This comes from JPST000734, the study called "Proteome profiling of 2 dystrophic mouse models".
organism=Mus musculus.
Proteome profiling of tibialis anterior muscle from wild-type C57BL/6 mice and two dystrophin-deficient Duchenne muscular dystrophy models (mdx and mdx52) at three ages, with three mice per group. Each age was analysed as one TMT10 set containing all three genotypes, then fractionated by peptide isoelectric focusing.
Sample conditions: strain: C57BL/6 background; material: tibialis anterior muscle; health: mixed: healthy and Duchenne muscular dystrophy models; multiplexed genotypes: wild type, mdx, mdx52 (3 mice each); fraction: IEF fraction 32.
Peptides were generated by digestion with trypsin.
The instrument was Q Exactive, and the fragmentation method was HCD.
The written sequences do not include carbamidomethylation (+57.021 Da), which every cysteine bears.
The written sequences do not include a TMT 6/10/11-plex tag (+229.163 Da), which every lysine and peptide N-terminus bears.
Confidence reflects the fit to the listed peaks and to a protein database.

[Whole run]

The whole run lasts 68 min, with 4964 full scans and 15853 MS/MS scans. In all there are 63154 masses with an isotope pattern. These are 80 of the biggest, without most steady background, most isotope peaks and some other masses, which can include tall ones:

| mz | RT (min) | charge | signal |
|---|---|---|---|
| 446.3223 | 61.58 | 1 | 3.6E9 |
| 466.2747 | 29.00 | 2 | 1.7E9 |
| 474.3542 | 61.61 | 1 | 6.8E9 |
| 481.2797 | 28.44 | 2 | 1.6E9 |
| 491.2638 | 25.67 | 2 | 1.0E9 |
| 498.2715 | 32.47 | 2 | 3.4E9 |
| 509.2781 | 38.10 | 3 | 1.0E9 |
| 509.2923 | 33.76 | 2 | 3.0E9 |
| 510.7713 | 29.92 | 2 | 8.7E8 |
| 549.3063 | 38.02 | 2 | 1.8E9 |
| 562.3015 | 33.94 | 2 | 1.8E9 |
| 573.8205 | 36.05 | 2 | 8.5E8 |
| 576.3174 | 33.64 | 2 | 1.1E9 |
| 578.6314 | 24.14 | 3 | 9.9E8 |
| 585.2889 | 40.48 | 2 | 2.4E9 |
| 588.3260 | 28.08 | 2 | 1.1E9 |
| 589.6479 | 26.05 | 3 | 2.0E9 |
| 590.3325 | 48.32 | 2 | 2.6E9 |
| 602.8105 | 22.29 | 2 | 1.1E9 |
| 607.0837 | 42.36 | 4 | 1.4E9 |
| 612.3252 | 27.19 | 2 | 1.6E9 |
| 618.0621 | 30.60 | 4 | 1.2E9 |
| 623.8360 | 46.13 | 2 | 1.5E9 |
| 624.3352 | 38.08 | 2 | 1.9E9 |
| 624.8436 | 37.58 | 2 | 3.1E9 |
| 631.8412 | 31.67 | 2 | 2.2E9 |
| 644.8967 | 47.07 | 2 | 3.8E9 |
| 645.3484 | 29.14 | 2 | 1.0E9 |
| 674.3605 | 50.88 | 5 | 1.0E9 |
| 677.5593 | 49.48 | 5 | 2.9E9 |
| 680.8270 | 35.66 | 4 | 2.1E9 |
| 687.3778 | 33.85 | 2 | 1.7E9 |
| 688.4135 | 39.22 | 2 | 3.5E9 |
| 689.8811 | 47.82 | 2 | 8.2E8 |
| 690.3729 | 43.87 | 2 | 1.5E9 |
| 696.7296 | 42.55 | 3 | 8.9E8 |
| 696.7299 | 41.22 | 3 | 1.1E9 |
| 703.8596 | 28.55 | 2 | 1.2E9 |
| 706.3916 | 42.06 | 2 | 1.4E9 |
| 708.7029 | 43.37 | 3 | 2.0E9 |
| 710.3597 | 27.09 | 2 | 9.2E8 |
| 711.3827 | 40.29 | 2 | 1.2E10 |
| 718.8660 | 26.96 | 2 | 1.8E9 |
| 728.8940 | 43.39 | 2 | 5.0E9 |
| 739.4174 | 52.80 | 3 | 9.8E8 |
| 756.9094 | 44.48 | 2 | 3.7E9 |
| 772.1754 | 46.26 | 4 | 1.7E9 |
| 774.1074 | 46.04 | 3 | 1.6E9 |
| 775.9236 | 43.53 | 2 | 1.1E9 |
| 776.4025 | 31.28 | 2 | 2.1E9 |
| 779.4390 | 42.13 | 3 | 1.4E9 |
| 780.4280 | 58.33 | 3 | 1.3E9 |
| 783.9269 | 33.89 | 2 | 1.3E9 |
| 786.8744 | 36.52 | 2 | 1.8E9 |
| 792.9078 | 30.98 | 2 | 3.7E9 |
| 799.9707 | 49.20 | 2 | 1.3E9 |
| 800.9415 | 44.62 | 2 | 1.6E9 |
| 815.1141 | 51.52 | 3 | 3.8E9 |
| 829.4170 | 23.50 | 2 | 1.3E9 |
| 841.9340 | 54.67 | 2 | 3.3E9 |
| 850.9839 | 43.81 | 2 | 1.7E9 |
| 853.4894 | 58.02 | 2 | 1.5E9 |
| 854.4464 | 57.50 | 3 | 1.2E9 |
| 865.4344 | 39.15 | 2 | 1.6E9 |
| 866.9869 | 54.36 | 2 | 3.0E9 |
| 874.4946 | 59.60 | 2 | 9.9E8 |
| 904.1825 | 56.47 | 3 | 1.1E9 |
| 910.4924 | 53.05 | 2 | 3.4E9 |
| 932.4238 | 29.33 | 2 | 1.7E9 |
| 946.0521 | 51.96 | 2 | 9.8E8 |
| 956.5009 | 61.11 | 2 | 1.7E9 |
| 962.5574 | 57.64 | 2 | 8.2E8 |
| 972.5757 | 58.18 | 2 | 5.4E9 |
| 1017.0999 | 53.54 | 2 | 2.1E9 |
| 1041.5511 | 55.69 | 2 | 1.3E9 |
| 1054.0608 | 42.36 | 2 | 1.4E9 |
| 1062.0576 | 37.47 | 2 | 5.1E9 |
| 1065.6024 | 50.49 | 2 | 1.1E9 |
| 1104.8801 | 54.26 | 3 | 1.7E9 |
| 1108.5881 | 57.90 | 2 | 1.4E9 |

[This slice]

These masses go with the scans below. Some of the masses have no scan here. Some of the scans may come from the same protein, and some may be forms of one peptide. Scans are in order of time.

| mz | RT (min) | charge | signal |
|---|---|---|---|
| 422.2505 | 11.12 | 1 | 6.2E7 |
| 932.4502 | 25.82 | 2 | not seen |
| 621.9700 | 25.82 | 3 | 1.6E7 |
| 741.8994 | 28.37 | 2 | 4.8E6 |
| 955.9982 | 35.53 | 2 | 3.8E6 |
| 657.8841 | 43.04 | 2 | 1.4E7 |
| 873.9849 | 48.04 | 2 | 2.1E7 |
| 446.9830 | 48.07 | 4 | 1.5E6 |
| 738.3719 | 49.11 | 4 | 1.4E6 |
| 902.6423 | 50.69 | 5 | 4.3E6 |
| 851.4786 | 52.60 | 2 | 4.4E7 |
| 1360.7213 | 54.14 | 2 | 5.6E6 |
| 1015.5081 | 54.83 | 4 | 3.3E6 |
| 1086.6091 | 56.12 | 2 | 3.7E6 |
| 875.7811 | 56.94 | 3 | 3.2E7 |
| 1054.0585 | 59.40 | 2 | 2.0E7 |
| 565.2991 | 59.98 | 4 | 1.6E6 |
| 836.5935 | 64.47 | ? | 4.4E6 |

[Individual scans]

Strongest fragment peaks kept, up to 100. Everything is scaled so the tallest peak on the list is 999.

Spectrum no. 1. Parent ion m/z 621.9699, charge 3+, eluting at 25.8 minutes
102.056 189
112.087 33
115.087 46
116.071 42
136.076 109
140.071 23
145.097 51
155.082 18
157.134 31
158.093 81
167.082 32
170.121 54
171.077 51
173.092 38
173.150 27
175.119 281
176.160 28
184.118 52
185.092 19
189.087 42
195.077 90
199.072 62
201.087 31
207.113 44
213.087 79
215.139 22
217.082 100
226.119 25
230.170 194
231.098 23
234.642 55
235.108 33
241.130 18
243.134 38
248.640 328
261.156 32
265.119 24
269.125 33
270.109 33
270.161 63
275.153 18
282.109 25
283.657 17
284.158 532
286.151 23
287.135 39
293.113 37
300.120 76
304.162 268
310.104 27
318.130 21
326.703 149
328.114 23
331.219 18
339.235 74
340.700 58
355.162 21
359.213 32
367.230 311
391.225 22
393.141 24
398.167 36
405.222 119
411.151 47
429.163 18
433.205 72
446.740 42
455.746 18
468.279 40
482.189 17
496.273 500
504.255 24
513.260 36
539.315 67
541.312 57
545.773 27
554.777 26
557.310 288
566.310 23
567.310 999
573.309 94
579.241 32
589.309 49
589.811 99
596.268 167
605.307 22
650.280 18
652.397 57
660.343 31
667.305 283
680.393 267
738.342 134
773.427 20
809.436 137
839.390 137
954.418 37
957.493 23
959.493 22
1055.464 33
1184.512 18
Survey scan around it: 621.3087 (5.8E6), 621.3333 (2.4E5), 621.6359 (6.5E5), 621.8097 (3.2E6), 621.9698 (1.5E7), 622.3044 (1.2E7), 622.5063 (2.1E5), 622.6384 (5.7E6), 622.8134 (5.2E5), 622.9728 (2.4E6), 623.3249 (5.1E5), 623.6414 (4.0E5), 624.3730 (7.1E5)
Assignment: HEAIETDTAAYEER
How sure: 99%
Source protein: Spectrin beta chain, erythrocytic (Sptb, P15508)
Ions assigned:
  175.119 y1
  304.162 y2
  433.205 y3
  596.268 y4
  667.305 y5
  738.342 y6
  839.390 y7
  954.418 y8
  1055.464 y9
  1184.512 y10
  367.230 b1
  184.118 b1 2+
  496.273 b2
  248.640 b2 2+
  567.310 b3
  284.158 b3 2+
  680.393 b4
  340.700 b4 2+
  809.436 b5
  405.222 b5 2+
  455.746 b6 2+
  513.260 b7 2+
  158.093 y1-NH3
  286.151 y2-H2O
  287.135 y2-NH3
  579.241 y4-NH3
  650.280 y5-NH3
  275.153 b3-H2O 2+
  446.740 b6-H2O 2+
  504.255 b7-H2O 2+
  554.777 b8-H2O 2+
  339.235 a1
  468.279 a2
  539.315 a3
  652.397 a4
  145.097 internal TA-CO
  155.082 internal TA-H2O
  173.092 internal TA
  189.087 internal TD-CO
  199.072 internal TD-H2O
  201.087 internal EA
  207.113 internal AY-CO
  213.087 internal ET-H2O
  215.139 internal IE-CO
  217.082 internal TD
  231.098 internal ET
  235.108 internal AY
  243.134 internal IE
  265.119 internal YE-CO
  293.113 internal YE
  300.120 internal TDT-H2O
  318.130 internal TDT
  102.056 imm(E)
  112.087 imm(R-NH3)
  136.076 imm(Y)
  230.170 whole tag

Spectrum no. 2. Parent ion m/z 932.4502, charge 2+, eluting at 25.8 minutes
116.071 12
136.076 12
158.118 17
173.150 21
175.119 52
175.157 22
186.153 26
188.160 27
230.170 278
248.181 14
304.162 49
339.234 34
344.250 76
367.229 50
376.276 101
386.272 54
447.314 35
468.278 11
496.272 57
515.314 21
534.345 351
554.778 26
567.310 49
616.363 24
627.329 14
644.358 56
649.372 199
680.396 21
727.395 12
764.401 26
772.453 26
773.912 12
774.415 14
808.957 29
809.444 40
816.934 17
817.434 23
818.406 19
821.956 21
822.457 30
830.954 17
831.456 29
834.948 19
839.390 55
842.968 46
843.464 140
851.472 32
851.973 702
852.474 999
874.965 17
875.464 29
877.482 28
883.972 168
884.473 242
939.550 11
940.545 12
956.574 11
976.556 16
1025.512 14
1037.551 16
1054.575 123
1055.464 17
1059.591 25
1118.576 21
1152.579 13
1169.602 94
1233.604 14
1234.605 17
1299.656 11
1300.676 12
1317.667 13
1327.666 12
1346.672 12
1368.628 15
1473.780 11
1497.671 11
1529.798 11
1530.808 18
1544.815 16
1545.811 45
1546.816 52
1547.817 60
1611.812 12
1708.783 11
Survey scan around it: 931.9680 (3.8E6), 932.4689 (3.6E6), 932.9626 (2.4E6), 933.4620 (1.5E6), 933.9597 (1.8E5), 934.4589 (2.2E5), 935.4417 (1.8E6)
Same neutral mass as scan 1, at another charge and at about the same time. Shared peaks include scan 1's b2, b3, b4, b5, y1, y2, y7 and y9.
Assignment: HEAIETDTAAYEER
How sure: 90%
Source protein: Spectrin beta chain, erythrocytic (Sptb, P15508)
Ions assigned:
  175.119 y1
  304.162 y2
  839.390 y7
  1055.464 y9
  1368.628 y12
  1497.671 y13
  367.229 b1
  496.272 b2
  567.310 b3
  680.396 b4
  809.444 b5
  1025.512 b7
  554.778 b8-H2O 2+
  339.234 a1
  468.278 a2
  136.076 imm(Y)
  230.170 whole tag

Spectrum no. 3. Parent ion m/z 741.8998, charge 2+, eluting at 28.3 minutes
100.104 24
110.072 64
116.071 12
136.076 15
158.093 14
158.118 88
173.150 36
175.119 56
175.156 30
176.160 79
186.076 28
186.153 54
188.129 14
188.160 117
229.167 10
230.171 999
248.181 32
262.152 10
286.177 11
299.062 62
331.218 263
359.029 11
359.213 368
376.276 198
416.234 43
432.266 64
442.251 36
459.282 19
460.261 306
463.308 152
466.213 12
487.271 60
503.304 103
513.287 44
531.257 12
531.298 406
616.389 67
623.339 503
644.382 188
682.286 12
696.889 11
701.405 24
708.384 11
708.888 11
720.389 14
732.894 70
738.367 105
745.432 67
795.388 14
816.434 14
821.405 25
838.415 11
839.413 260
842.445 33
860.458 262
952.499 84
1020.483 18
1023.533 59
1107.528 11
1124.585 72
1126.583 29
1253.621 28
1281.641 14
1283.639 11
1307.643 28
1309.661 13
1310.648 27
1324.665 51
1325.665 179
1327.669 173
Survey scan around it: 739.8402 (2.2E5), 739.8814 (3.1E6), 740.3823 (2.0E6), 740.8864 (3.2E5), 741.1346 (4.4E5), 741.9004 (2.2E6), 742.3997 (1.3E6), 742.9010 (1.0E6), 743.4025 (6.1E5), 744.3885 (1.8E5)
Assignment: ETAITDCSK
How sure: 99%
Source protein: Tetratricopeptide repeat protein 1 (Ttc1, Q91Z38)
Ions assigned:
  376.276 y1
  463.308 y2
  623.339 y3
  738.367 y4
  839.413 y5
  952.499 y6
  1023.533 y7
  1124.585 y8
  359.213 b1
  460.261 b2
  531.298 b3
  644.382 b4
  745.432 b5
  860.458 b6
  1020.483 b7
  1107.528 b8
  821.405 y5-H2O
  442.251 b2-H2O
  513.287 b3-H2O
  842.445 b6-H2O
  331.218 a1
  432.266 a2
  503.304 a3
  616.389 a4
  732.894 precursor-H2O 2+
  286.177 internal TAI
  230.171 whole tag

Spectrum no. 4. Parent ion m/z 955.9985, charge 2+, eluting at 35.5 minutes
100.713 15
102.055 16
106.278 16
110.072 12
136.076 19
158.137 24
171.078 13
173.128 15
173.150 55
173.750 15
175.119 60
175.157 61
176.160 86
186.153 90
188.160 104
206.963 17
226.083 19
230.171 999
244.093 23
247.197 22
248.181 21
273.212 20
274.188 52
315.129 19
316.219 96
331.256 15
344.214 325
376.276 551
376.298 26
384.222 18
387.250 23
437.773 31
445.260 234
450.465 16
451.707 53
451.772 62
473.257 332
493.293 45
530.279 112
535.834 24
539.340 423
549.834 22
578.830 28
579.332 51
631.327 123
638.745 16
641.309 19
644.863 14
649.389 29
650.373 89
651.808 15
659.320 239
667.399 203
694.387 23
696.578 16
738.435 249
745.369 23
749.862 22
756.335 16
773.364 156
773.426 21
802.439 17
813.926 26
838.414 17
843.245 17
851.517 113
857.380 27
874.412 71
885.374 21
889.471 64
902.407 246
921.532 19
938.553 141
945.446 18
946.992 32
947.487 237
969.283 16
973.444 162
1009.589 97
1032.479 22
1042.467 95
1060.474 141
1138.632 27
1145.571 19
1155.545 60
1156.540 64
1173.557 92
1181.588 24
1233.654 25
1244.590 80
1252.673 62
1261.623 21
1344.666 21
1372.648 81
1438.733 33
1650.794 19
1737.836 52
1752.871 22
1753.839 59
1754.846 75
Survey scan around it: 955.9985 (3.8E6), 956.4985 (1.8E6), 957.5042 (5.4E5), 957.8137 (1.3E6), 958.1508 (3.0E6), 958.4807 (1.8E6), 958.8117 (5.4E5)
Assignment: NEGENEASLAQYK
How sure: 99%
Source protein: Small ribosomal subunit protein mS35 (Mrps35, Q8BJZ4)
Ions assigned:
  376.276 y1
  539.340 y2
  667.399 y3
  738.435 y4
  851.517 y5
  938.553 y6
  1009.589 y7
  1138.632 y8
  1252.673 y9
  1438.733 y11
  344.214 b1
  473.257 b2
  530.279 b3
  659.320 b4
  773.364 b5
  902.407 b6
  973.444 b7
  1060.474 b8
  1173.557 b9
  1244.590 b10
  1372.648 b11
  649.389 y3-H2O
  650.373 y3-NH3
  921.532 y6-NH3
  641.309 b4-H2O
  756.335 b5-NH3
  885.374 b6-NH3
  1042.467 b8-H2O
  1155.545 b9-H2O
  1156.540 b9-NH3
  316.219 a1
  445.260 a2
  631.327 a4
  745.369 a5
  874.412 a6
  945.446 a7
  1032.479 a8
  1145.571 a9
  1344.666 a11
  946.992 precursor-H2O 2+
  947.487 precursor-NH3 2+
  226.083 internal EN-H2O
  244.093 internal EN
  315.129 internal NEA
  102.055 imm(E)
  136.076 imm(Y)
  230.171 whole tag

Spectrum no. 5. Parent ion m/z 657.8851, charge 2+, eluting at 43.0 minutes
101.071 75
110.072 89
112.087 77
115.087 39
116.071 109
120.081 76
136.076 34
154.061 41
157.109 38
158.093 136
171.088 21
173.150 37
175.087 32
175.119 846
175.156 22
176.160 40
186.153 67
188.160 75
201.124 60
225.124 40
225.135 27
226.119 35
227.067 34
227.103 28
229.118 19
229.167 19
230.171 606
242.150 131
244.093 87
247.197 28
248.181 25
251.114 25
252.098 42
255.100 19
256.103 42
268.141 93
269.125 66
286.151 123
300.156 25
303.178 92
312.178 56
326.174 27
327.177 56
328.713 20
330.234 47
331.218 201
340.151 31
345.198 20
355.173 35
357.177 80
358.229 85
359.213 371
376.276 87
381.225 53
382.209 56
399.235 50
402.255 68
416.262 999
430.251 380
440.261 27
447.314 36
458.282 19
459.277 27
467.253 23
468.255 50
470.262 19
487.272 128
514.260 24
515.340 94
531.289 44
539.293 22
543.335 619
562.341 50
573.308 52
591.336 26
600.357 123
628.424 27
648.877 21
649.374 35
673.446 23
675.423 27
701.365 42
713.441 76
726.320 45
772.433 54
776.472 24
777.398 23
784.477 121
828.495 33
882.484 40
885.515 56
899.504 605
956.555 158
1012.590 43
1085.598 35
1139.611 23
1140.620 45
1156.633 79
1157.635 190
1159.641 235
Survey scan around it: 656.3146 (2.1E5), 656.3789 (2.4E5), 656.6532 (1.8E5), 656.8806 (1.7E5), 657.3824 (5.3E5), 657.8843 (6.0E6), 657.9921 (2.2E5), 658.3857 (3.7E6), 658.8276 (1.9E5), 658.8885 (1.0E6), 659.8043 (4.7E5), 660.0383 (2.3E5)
Assignment: QELLADIQR
How sure: 99%
Source protein: Cytohesin-1 (Cyth1, Q9QX11)
Ions assigned:
  175.119 y1
  303.178 y2
  416.262 y3
  531.289 y4
  828.495 y7
  358.229 b1
  487.272 b2
  600.357 b3
  713.441 b4
  784.477 b5
  899.504 b6
  1012.590 b7
  157.109 y1-H2O
  158.093 y1-NH3
  286.151 y2-NH3
  399.235 y3-NH3
  514.260 y4-NH3
  470.262 y8-H2O 2+
  882.484 b6-NH3
  330.234 a1
  459.277 a2
  648.877 precursor-H2O 2+
  649.374 precursor-NH3 2+
  300.156 internal LAD
  357.177 internal DIQ
  101.071 imm(Q)
  112.087 imm(R-NH3)
  230.171 whole tag

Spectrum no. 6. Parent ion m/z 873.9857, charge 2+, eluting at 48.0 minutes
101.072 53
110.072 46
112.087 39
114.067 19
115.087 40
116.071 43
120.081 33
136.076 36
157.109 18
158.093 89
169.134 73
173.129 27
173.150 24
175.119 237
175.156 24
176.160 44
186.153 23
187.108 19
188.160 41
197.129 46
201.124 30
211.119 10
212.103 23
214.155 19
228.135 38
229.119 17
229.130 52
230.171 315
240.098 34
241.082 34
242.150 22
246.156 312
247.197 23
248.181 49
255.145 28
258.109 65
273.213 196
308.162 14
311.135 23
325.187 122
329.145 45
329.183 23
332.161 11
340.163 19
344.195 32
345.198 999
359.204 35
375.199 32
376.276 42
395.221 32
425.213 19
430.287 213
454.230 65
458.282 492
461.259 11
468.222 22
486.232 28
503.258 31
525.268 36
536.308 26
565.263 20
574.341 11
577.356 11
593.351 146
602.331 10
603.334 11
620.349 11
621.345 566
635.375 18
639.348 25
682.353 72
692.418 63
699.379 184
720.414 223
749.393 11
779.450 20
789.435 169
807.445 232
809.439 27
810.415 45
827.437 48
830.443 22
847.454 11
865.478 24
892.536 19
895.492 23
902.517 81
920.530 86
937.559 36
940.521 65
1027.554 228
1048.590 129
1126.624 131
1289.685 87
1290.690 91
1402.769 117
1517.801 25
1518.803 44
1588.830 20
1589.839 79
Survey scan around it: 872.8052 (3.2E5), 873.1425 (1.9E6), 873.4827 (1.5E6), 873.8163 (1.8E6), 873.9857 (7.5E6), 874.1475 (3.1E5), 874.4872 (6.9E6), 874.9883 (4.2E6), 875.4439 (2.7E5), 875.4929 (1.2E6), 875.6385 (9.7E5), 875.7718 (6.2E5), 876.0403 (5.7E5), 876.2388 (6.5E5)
Assignment: DLYVSIQPVQEAR
How sure: 99%
Source protein: RNA 3'-terminal phosphate cyclase (RtcA, Q9D7H3)
Ions assigned:
  175.119 y1
  246.156 y2
  375.199 y3
  503.258 y4
  602.331 y5
  699.379 y6
  827.437 y7
  940.521 y8
  1027.554 y9
  1126.624 y10
  1289.685 y11
  1402.769 y12
  345.198 b1
  458.282 b2
  621.345 b3
  720.414 b4
  807.445 b5
  920.530 b6
  1048.590 b7
  157.109 y1-H2O
  158.093 y1-NH3
  229.130 y2-NH3
  486.232 y4-NH3
  682.353 y6-NH3
  810.415 y7-NH3
  603.334 b3-H2O
  789.435 b5-H2O
  902.517 b6-H2O
  430.287 a2
  593.351 a3
  692.418 a4
  779.450 a5
  892.536 a6
  865.478 precursor-NH3 2+
  169.134 internal PV-CO
  173.129 internal SI-CO
  187.108 internal VS
  197.129 internal PV
  201.124 internal SI
  214.155 internal IQ-CO
  228.135 internal VQ
  240.098 internal QE-H2O
  242.150 internal IQ
  258.109 internal QE
  311.135 internal QEA-H2O
  325.187 internal QPV
  329.145 internal QEA
  329.183 internal SIQ
  454.230 internal PVQE
  525.268 internal PVQEA
  101.072 imm(Q)
  112.087 imm(R-NH3)
  136.076 imm(Y)
  230.171 whole tag
  1290.690 y11 iso1

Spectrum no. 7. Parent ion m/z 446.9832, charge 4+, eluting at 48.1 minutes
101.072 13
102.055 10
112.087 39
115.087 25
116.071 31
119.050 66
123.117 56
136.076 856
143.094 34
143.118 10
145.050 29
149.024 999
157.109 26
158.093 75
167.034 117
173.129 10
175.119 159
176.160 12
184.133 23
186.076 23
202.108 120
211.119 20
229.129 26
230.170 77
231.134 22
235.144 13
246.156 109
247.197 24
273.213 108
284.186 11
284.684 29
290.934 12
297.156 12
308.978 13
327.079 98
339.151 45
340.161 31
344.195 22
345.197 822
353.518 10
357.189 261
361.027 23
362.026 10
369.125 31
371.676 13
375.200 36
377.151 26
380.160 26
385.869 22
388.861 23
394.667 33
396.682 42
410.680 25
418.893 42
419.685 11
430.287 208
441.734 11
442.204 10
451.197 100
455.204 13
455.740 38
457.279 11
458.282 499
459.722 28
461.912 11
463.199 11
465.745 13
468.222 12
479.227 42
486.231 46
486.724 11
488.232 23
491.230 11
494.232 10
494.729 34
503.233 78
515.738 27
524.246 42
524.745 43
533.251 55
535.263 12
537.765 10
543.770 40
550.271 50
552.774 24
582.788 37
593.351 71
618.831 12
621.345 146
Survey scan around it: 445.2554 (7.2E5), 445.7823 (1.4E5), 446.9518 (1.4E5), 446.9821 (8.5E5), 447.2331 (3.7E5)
Against scan 6, the neutral mass is about 37.95 Da heavier. Recurring here: scan 6's b1, b2, b3, y1 and y2.
Assignment: DLYVSIQPVQEAR and a calcium ion in place of two protons (+37.947 Da), position not fixed by the fragments
How sure: 90%
Source protein: RNA 3'-terminal phosphate cyclase (RtcA, Q9D7H3)
Ions assigned:
  175.119 y1
  246.156 y2
  533.251 y9 2+
  582.788 y10 2+
  345.197 b1
  458.282 b2
  621.345 b3
  157.109 y1-H2O
  158.093 y1-NH3
  229.129 y2-NH3
  524.246 y9-H2O 2+
  524.745 y9-NH3 2+
  430.287 a2
  593.351 a3
  101.072 imm(Q)
  112.087 imm(R-NH3)
  136.076 imm(Y)
  230.170 whole tag

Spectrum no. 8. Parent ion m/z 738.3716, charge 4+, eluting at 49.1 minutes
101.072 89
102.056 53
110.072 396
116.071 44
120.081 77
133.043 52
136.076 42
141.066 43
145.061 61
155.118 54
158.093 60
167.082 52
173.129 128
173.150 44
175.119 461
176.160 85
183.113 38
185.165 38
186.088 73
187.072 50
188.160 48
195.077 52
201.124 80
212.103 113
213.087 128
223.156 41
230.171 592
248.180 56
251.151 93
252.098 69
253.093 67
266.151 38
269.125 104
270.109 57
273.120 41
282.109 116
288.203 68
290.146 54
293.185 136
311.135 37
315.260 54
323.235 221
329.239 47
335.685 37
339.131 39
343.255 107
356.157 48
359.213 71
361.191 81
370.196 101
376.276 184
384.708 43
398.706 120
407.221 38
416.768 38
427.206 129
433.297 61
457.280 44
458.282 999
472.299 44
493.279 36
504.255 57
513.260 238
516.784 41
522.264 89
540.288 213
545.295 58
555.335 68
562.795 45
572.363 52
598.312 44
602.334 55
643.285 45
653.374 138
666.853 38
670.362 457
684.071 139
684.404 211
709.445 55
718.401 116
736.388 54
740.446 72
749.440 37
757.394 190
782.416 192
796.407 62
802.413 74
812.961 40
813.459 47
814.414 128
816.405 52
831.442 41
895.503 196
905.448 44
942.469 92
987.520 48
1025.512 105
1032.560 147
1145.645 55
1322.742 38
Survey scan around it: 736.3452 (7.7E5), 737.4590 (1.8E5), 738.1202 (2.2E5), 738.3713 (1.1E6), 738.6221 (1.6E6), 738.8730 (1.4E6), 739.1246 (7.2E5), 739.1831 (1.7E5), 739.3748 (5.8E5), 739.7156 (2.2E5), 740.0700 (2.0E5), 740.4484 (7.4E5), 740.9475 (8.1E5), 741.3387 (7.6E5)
Assignment: LDPDSGQTVLCGM(+15.99)GELHIEIIHDR
How sure: 99%
Source protein: Ribosome-releasing factor 2, mitochondrial (Gfm2, Q8R2Q4)
Ions assigned:
  175.119 y1
  290.146 y2
  427.206 y3
  540.288 y4
  653.374 y5
  782.416 y6
  895.503 y7
  1032.560 y8
  516.784 y8 2+
  1145.645 y9
  343.255 b1
  458.282 b2
  555.335 b3
  670.362 b4
  757.394 b5
  814.414 b6
  942.469 b7
  158.093 y1-NH3
  273.120 y2-NH3
  796.407 b6-H2O
  1025.512 b8-H2O
  315.260 a1
  145.061 internal SG
  173.129 internal TV-CO
  183.113 internal TV-H2O
  186.088 internal GQ
  187.072 internal GE
  201.124 internal TV
  213.087 internal DP
  223.156 internal LH-CO
  251.151 internal LH
  253.093 internal HD
  493.279 internal ELHI
  101.072 imm(Q)
  102.056 imm(E)
  110.072 imm(H)
  133.043 imm(C(cam))
  230.171 whole tag

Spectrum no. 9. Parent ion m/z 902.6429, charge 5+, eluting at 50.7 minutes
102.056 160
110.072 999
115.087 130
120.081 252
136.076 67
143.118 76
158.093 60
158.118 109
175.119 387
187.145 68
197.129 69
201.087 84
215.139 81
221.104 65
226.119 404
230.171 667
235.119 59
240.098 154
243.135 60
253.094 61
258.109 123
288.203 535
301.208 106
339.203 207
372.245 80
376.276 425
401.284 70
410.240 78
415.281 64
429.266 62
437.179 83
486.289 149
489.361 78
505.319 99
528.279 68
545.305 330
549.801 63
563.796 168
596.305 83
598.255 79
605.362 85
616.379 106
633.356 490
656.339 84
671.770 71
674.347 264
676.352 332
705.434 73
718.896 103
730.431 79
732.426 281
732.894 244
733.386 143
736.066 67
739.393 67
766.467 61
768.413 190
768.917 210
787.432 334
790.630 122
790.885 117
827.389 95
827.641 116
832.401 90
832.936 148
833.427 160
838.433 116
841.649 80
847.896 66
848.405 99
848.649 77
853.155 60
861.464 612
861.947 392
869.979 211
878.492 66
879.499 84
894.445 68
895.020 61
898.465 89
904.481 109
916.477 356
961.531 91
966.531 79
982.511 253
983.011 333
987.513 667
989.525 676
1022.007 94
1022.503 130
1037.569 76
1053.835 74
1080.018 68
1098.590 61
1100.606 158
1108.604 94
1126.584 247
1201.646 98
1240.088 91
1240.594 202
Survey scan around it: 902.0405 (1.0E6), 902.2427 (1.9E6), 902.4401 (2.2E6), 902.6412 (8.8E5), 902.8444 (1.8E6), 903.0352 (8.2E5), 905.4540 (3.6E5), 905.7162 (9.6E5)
Assignment: AAGGFVEQHPQLAEGLEPSHDSGREEEAM(+15.99)TLAELEQEIR as its M+3 isotope
How sure: 85%
Other contenders: AAGGFVEQHPQLAEGLEP(+15.99)SHDSGREEEAMTLAELEQEIR as its M+3 isotope (5%)
Source protein: Multimerin-2 (Mmrn2, A6H6E2)
Ions assigned for the first candidate:
  175.119 y1
  288.203 y2
  545.305 y4
  674.347 y5
  787.432 y6
  916.477 y7
  987.513 y8
  1100.606 y9
  1201.646 y10
  301.208 b1
  372.245 b2
  429.266 b3
  486.289 b4
  633.356 b5
  732.426 b6
  861.464 b7
  989.525 b8
  1126.584 b9
  563.796 b9 2+
  676.352 b11 2+
  732.894 b12 2+
  768.413 b13 2+
  832.936 b14 2+
  982.511 b17 2+
  1240.594 b33 3+
  158.093 y1-NH3
  528.279 y4-NH3
  656.339 y5-H2O
  898.465 y7-H2O
  605.362 a5
  961.531 a8
  1098.590 a9
  187.145 internal TL-CO
  197.129 internal TL-H2O
  201.087 internal AE
  215.139 internal TL
  226.119 internal PQ
  235.119 internal HP
  240.098 internal EQ-H2O
  243.135 internal LE
  253.094 internal HD
  258.109 internal EQ
  339.203 internal PQL
  410.240 internal PQLA
  437.179 internal PSHD
  596.305 internal PQLAEG
  102.056 imm(E)
  110.072 imm(H)
  120.081 imm(F)
  230.171 whole tag
  768.917 b13 2+ iso1
  983.011 b17 2+ iso1

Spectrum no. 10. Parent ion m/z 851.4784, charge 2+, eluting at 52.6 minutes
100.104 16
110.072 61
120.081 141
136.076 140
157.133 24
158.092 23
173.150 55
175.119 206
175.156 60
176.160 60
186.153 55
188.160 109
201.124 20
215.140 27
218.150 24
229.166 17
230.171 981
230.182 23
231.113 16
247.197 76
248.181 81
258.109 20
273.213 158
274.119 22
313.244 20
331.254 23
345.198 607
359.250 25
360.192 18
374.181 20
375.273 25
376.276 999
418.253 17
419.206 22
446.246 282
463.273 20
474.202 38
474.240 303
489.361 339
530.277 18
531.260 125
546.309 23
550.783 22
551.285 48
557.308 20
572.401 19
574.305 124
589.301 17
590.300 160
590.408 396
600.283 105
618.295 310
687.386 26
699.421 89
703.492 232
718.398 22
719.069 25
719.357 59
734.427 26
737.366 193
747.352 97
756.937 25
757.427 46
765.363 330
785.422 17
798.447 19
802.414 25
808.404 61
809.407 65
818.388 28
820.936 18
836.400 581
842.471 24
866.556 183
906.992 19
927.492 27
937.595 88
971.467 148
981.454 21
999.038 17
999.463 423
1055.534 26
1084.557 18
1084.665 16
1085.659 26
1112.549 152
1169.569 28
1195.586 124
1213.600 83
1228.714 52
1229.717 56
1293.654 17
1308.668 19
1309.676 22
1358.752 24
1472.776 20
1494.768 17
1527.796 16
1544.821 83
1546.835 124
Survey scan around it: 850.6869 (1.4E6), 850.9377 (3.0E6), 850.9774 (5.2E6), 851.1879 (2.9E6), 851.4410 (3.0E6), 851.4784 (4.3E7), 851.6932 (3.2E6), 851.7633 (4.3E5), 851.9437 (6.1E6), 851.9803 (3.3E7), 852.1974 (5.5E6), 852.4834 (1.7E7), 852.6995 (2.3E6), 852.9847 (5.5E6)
Assignment: DEGSFAYLTIK
How sure: 99%
Source protein: Damage-control phosphatase ARMT1 (Armt1, A6H630)
Ions assigned:
  376.276 y1
  489.361 y2
  590.408 y3
  703.492 y4
  866.556 y5
  937.595 y6
  1084.665 y7
  1228.714 y9
  345.198 b1
  474.240 b2
  531.260 b3
  618.295 b4
  765.363 b5
  836.400 b6
  999.463 b7
  1112.549 b8
  1213.600 b9
  359.250 y1-NH3
  572.401 y3-H2O
  600.283 b4-H2O
  747.352 b5-H2O
  818.388 b6-H2O
  981.454 b7-H2O
  1195.586 b9-H2O
  1308.668 b10-H2O
  446.246 a2
  590.300 a4
  737.366 a5
  808.404 a6
  971.467 a7
  1084.557 a8
  842.471 precursor-H2O 2+
  215.140 internal LT
  120.081 imm(F)
  136.076 imm(Y)
  230.171 whole tag
  1229.717 y9 iso1
  1309.676 b10-H2O iso1

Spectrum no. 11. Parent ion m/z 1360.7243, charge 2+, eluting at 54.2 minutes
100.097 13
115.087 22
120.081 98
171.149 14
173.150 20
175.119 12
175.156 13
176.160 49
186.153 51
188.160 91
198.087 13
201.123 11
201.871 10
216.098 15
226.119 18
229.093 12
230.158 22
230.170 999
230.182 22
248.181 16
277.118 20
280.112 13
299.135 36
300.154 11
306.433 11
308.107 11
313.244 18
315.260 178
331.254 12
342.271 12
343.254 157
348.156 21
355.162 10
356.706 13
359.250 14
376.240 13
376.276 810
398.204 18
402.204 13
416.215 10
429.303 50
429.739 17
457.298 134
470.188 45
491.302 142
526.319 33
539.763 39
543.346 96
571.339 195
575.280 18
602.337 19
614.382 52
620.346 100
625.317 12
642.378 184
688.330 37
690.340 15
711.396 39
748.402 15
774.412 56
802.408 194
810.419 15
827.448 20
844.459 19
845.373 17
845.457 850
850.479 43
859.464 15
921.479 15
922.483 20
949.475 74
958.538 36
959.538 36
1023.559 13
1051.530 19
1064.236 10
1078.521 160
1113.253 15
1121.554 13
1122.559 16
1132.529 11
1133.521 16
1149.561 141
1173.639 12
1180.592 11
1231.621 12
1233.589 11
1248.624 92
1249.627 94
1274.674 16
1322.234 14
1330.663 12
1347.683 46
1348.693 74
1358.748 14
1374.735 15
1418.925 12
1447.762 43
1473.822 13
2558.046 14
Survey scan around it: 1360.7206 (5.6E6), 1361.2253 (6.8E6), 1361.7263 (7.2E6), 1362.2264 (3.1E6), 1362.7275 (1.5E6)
Assignment: INNACFEAVVVTNTIPQEDK
How sure: 99%
Source protein: Ribose-phosphate pyrophosphokinase 1 (Prps1, Q9D7G0)
Ions assigned:
  376.276 y1
  491.302 y2
  620.346 y3
  748.402 y4
  845.457 y5
  958.538 y6
  1173.639 y8
  1274.674 y9
  343.254 b1
  457.298 b2
  571.339 b3
  642.378 b4
  802.408 b5
  949.475 b6
  1078.521 b7
  1149.561 b8
  1248.624 b9
  1347.683 b10
  359.250 y1-NH3
  602.337 y3-H2O
  827.448 y5-H2O
  1180.592 y19-H2O 2+
  1132.529 b8-NH3
  1330.663 b10-NH3
  315.260 a1
  429.303 a2
  543.346 a3
  614.382 a4
  774.412 a5
  921.479 a6
  1121.554 a8
  198.087 internal TN-H2O
  201.123 internal VT
  216.098 internal TN
  226.119 internal PQ
  229.093 internal NN
  277.118 internal FE
  280.112 internal CF-CO
  300.154 internal EAV
  308.107 internal CF
  348.156 internal FEA
  355.162 internal PQE
  416.215 internal VTNT
  470.188 internal PQED
  120.081 imm(F)
  230.170 whole tag
  959.538 y6 iso1
  1122.559 a8 iso1
  1249.627 b9 iso1
  1348.693 b10 iso1

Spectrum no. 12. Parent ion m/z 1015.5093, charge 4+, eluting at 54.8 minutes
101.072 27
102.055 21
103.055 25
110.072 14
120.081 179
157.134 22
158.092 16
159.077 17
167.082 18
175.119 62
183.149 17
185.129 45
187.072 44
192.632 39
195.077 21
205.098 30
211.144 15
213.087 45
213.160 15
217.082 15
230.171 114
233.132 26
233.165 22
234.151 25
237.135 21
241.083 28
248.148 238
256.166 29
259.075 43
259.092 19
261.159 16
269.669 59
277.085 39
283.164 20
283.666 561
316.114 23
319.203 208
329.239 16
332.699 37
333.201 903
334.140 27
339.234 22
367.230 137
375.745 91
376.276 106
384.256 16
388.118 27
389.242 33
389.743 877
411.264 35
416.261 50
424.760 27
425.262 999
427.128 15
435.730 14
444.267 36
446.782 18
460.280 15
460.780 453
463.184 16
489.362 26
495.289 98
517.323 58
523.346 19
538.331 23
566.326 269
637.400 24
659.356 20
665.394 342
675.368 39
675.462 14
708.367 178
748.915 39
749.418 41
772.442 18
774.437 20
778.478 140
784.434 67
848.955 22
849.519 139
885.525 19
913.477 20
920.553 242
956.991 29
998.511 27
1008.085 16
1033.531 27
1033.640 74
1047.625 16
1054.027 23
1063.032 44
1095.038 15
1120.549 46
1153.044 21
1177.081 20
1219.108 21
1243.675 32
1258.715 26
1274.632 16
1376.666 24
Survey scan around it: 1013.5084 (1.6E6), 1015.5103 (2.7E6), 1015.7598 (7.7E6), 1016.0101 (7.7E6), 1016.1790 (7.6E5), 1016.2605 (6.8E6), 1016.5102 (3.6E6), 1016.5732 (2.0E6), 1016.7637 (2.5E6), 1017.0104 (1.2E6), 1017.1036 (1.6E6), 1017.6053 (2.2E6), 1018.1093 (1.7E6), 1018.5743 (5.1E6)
Assignment: HQAVLAALFGEEM(+15.99)IDEM(+15.99)SEEAPRPLPLDYEQIR
How sure: 99%
Source protein: Multimerin-2 (Mmrn2, A6H6E2)
Ions assigned:
  175.119 y1
  416.261 y3
  708.367 y5
  1033.531 y8
  1243.675 y10
  748.915 y12 2+
  784.434 y13 2+
  848.955 y14 2+
  913.477 y15 2+
  956.991 y16 2+
  1095.038 y18 2+
  367.230 b1
  495.289 b2
  248.148 b2 2+
  566.326 b3
  283.666 b3 2+
  665.394 b4
  333.201 b4 2+
  778.478 b5
  389.743 b5 2+
  849.519 b6
  425.262 b6 2+
  920.553 b7
  460.780 b7 2+
  1033.640 b8
  517.323 b8 2+
  158.092 y1-NH3
  1063.032 y18-CH4SO 2+
  339.234 a1
  538.331 a3
  637.400 a4
  157.134 internal LA-CO
  159.077 internal GE-CO
  183.149 internal PL-CO
  185.129 internal LA
  187.072 internal GE
  205.098 internal FG
  211.144 internal PL
  213.160 internal VL
  217.082 internal SE
  233.165 internal LF-CO
  241.083 internal EE-H2O
  256.166 internal LAA
  259.075 internal EM(+15.99)-H2O
  259.092 internal EE
  261.159 internal LF
  277.085 internal EM(+15.99)
  316.114 internal GEE
  334.140 internal FGE
  463.184 internal FGEE
  101.072 imm(Q)
  102.055 imm(E)
  110.072 imm(H)
  120.081 imm(F)
  230.171 whole tag
  749.418 y12 2+ iso1

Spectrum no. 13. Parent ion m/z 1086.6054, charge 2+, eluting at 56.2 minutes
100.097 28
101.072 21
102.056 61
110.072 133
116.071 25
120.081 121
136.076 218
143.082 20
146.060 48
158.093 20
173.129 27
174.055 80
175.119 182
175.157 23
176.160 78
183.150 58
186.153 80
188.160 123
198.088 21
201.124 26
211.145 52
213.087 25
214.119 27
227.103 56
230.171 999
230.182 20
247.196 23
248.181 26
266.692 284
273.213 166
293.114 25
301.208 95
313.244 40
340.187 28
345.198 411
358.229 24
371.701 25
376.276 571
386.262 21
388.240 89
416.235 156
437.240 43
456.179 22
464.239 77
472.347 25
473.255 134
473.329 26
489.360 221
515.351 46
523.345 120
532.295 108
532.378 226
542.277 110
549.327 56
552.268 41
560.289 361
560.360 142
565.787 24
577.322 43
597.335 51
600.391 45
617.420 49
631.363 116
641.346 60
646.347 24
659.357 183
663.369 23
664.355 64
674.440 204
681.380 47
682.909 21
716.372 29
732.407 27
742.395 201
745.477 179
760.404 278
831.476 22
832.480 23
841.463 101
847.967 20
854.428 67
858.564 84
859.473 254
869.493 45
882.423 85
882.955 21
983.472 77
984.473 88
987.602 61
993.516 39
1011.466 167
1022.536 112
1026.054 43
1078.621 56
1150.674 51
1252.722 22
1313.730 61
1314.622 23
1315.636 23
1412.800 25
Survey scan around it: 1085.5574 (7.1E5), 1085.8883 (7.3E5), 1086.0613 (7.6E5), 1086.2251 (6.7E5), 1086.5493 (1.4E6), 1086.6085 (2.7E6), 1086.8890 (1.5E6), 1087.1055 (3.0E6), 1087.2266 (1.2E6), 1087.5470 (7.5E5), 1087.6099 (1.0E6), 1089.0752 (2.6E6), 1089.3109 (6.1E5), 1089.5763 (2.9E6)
Assignment: DAGSVTVYYEIAGQLK
How sure: 99%
Source protein: Nuclear pore membrane glycoprotein 210 (Nup210, Q9QY81)
Ions assigned:
  376.276 y1
  489.360 y2
  617.420 y3
  674.440 y4
  745.477 y5
  858.564 y6
  987.602 y7
  1150.674 y8
  1313.730 y9
  1412.800 y10
  345.198 b1
  416.235 b2
  473.255 b3
  560.289 b4
  659.357 b5
  760.404 b6
  859.473 b7
  1022.536 b8
  600.391 y3-NH3
  542.277 b4-H2O
  641.346 b5-H2O
  742.395 b6-H2O
  841.463 b7-H2O
  388.240 a2
  532.295 a4
  631.363 a5
  732.407 a6
  831.476 a7
  173.129 internal VT-CO
  201.124 internal VT
  293.114 internal YE
  456.179 internal YYE
  101.072 imm(Q)
  102.056 imm(E)
  136.076 imm(Y)
  230.171 whole tag
  832.480 a7 iso1

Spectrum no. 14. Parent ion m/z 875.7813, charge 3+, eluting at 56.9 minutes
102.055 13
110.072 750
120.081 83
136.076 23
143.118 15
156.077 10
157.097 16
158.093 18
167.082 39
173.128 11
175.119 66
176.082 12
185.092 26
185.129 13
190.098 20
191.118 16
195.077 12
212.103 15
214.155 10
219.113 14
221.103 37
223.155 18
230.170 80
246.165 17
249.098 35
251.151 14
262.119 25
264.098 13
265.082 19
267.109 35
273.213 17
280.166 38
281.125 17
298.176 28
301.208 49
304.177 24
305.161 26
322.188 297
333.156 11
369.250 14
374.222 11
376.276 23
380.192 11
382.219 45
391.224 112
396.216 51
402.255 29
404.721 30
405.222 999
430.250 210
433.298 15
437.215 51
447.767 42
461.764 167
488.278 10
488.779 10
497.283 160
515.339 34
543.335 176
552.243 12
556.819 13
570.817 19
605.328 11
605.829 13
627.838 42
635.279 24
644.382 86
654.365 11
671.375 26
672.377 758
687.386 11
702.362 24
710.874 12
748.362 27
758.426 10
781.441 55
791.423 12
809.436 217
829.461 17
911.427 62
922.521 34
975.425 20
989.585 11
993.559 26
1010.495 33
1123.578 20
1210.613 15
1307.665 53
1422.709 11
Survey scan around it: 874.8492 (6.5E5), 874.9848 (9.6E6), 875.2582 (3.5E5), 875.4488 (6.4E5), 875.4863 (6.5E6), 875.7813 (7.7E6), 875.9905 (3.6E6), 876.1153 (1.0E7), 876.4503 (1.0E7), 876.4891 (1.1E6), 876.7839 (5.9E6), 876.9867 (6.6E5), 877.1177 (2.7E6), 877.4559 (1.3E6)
Assignment: AELEHIAFNPSLVYLM(+15.99)DDFR
How sure: 99%
Source protein: Collagen alpha-3(VI) chain (Col6a3, E9PWQ3)
Ions assigned:
  175.119 y1
  322.188 y2
  437.215 y3
  219.113 y3 2+
  552.243 y4
  975.425 y7
  301.208 b1
  430.250 b2
  543.335 b3
  672.377 b4
  809.436 b5
  405.222 b5 2+
  922.521 b6
  461.764 b6 2+
  993.559 b7
  497.283 b7 2+
  570.817 b8 2+
  627.838 b9 2+
  158.093 y1-NH3
  304.177 y2-H2O
  305.161 y2-NH3
  635.279 y5-CH4SO
  748.362 y6-CH4SO
  911.427 y7-CH4SO
  1010.495 y8-CH4SO
  1123.578 y9-CH4SO
  1210.613 y10-CH4SO
  1307.665 y11-CH4SO
  654.365 b4-H2O
  791.423 b5-H2O
  396.216 b5-H2O 2+
  488.278 b7-H2O 2+
  710.874 b11-H2O 2+
  273.213 a1
  402.255 a2
  515.339 a3
  644.382 a4
  781.441 a5
  157.097 internal PS-CO
  167.082 internal PS-H2O
  185.092 internal PS
  185.129 internal IA
  212.103 internal NP
  223.155 internal HI-CO
  249.098 internal EH-H2O
  251.151 internal HI
  262.119 internal FN
  267.109 internal EH
  280.166 internal PSL-H2O
  298.176 internal PSL
  333.156 internal AFN
  380.192 internal LEH
  102.055 imm(E)
  110.072 imm(H)
  120.081 imm(F)
  136.076 imm(Y)
  230.170 whole tag
  488.779 b7-H2O 2+ iso1

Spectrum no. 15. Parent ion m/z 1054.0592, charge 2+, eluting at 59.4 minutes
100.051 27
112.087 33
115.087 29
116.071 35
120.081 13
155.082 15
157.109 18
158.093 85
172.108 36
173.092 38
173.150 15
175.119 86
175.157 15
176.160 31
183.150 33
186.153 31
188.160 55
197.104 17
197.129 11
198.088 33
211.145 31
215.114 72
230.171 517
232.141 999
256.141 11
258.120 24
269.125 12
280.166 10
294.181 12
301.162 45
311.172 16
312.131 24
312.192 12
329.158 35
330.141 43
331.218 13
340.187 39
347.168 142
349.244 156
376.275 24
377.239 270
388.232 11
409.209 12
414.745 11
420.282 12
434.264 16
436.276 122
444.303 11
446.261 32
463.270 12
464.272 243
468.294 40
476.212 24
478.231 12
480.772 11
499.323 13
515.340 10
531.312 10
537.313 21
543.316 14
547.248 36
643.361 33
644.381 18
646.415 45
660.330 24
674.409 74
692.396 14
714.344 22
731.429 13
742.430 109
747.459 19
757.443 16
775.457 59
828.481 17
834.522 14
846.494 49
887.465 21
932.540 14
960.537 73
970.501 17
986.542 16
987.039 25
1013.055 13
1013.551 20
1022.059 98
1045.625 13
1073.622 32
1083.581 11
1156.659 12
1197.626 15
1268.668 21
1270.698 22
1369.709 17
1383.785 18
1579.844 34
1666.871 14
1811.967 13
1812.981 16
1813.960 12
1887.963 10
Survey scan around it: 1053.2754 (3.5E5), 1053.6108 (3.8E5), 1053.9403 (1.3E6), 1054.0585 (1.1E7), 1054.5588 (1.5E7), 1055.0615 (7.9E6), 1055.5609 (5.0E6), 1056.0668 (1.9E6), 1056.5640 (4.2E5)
Assignment: FSPLTANLM(+15.99)NLLAEN(+0.98)GR
How sure: 99%
Source protein: ATP synthase peripheral stalk subunit OSCP, mitochondrial (Atp5po, Q9DB20)
Ions assigned:
  175.119 y1
  232.141 y2
  347.168 y3
  476.212 y4
  547.248 y5
  660.330 y6
  887.465 y8
  377.239 b1
  464.272 b2
  674.409 b4
  775.457 b5
  846.494 b6
  960.537 b7
  1073.622 b8
  157.109 y1-H2O
  158.093 y1-NH3
  215.114 y2-NH3
  329.158 y3-H2O
  330.141 y3-NH3
  970.501 y9-CH4SO
  1083.581 y10-CH4SO
  1197.626 y11-CH4SO
  1268.668 y12-CH4SO
  1369.709 y13-CH4SO
  1579.844 y15-CH4SO
  1666.871 y16-CH4SO
  446.261 b2-H2O
  543.316 b3-H2O
  757.443 b5-H2O
  828.481 b6-H2O
  1156.659 b9-CH4SO
  1270.698 b10-CH4SO
  1383.785 b11-CH4SO
  1811.967 b15-CH4SO
  349.244 a1
  436.276 a2
  646.415 a4
  747.459 a5
  932.540 a7
  1045.625 a8
  1022.059 precursor-CH4SO 2+
  155.082 internal TA-H2O
  173.092 internal TA
  183.150 internal PL-CO
  211.145 internal PL
  294.181 internal PLT-H2O
  312.192 internal PLT
  112.087 imm(R-NH3)
  120.081 imm(F)
  230.171 whole tag
  1812.981 b15-CH4SO iso1

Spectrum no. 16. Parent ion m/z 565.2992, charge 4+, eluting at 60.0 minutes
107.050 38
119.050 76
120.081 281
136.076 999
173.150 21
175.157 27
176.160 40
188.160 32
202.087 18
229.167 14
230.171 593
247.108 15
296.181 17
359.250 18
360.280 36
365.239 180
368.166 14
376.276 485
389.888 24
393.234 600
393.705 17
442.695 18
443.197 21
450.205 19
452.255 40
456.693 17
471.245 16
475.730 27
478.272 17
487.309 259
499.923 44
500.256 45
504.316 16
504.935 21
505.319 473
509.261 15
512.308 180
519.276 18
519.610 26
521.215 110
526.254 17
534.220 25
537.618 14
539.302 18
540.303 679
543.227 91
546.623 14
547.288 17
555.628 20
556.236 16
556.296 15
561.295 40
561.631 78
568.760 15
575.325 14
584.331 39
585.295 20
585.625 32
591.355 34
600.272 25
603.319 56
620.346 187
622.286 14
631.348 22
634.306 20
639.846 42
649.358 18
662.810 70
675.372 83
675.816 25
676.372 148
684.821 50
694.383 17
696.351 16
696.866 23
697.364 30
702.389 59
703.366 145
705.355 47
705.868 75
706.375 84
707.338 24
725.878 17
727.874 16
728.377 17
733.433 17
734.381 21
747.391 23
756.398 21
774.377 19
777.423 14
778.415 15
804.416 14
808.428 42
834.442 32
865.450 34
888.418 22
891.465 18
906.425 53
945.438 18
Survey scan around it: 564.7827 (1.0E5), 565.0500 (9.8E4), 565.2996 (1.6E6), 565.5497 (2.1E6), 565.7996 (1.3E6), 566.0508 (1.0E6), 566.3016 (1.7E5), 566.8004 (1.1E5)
Assignment: unknown

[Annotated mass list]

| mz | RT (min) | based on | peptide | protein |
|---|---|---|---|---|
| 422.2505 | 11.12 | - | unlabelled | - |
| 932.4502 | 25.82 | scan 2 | HEAIETDTAAYEER | Sptb |
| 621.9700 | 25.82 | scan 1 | HEAIETDTAAYEER | Sptb |
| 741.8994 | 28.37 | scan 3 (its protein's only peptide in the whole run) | ETAITDCSK | Ttc1 (rests on one peptide) |
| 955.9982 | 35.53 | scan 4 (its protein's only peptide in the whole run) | NEGENEASLAQYK | Mrps35 (rests on one peptide) |
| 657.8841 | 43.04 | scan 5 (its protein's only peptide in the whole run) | QELLADIQR | Cyth1 (rests on one peptide) |
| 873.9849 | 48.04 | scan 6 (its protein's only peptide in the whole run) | DLYVSIQPVQEAR | RtcA (rests on one peptide) |
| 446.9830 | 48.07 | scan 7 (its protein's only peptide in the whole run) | DLYVSIQPVQEAR and a calcium ion in place of two protons (+37.947 Da), position not fixed by the fragments | RtcA (rests on one peptide) |
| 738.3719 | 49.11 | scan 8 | LDPDSGQTVLCGM(+15.99)GELHIEIIHDR | Gfm2 |
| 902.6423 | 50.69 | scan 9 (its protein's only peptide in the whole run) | AAGGFVEQHPQLAEGLEPSHDSGREEEAM(+15.99)TLAELEQEIR as its M+3 isotope (site uncertain) | Mmrn2 (rests on one peptide) |
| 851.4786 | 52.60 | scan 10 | DEGSFAYLTIK | Armt1 |
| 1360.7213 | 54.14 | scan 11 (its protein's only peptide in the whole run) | INNACFEAVVVTNTIPQEDK | Prps1 (rests on one peptide) |
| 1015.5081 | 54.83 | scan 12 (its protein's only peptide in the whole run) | HQAVLAALFGEEM(+15.99)IDEM(+15.99)SEEAPRPLPLDYEQIR | Mmrn2 (rests on one peptide) |
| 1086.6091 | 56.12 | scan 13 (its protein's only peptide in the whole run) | DAGSVTVYYEIAGQLK | Nup210 (rests on one peptide) |
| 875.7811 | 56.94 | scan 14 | AELEHIAFNPSLVYLM(+15.99)DDFR | Col6a3 |
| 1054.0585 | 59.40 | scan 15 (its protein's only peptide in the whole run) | FSPLTANLM(+15.99)NLLAEN(+0.98)GR | Atp5po (rests on one peptide) |
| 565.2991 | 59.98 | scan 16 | unlabelled | - |
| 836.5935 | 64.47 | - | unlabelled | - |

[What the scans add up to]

- Scans 9 and 12: 2 peptides of Multimerin-2 (Mmrn2, A6H6E2). These scans cover residues 606-638 and 668-706 of its 943 residues.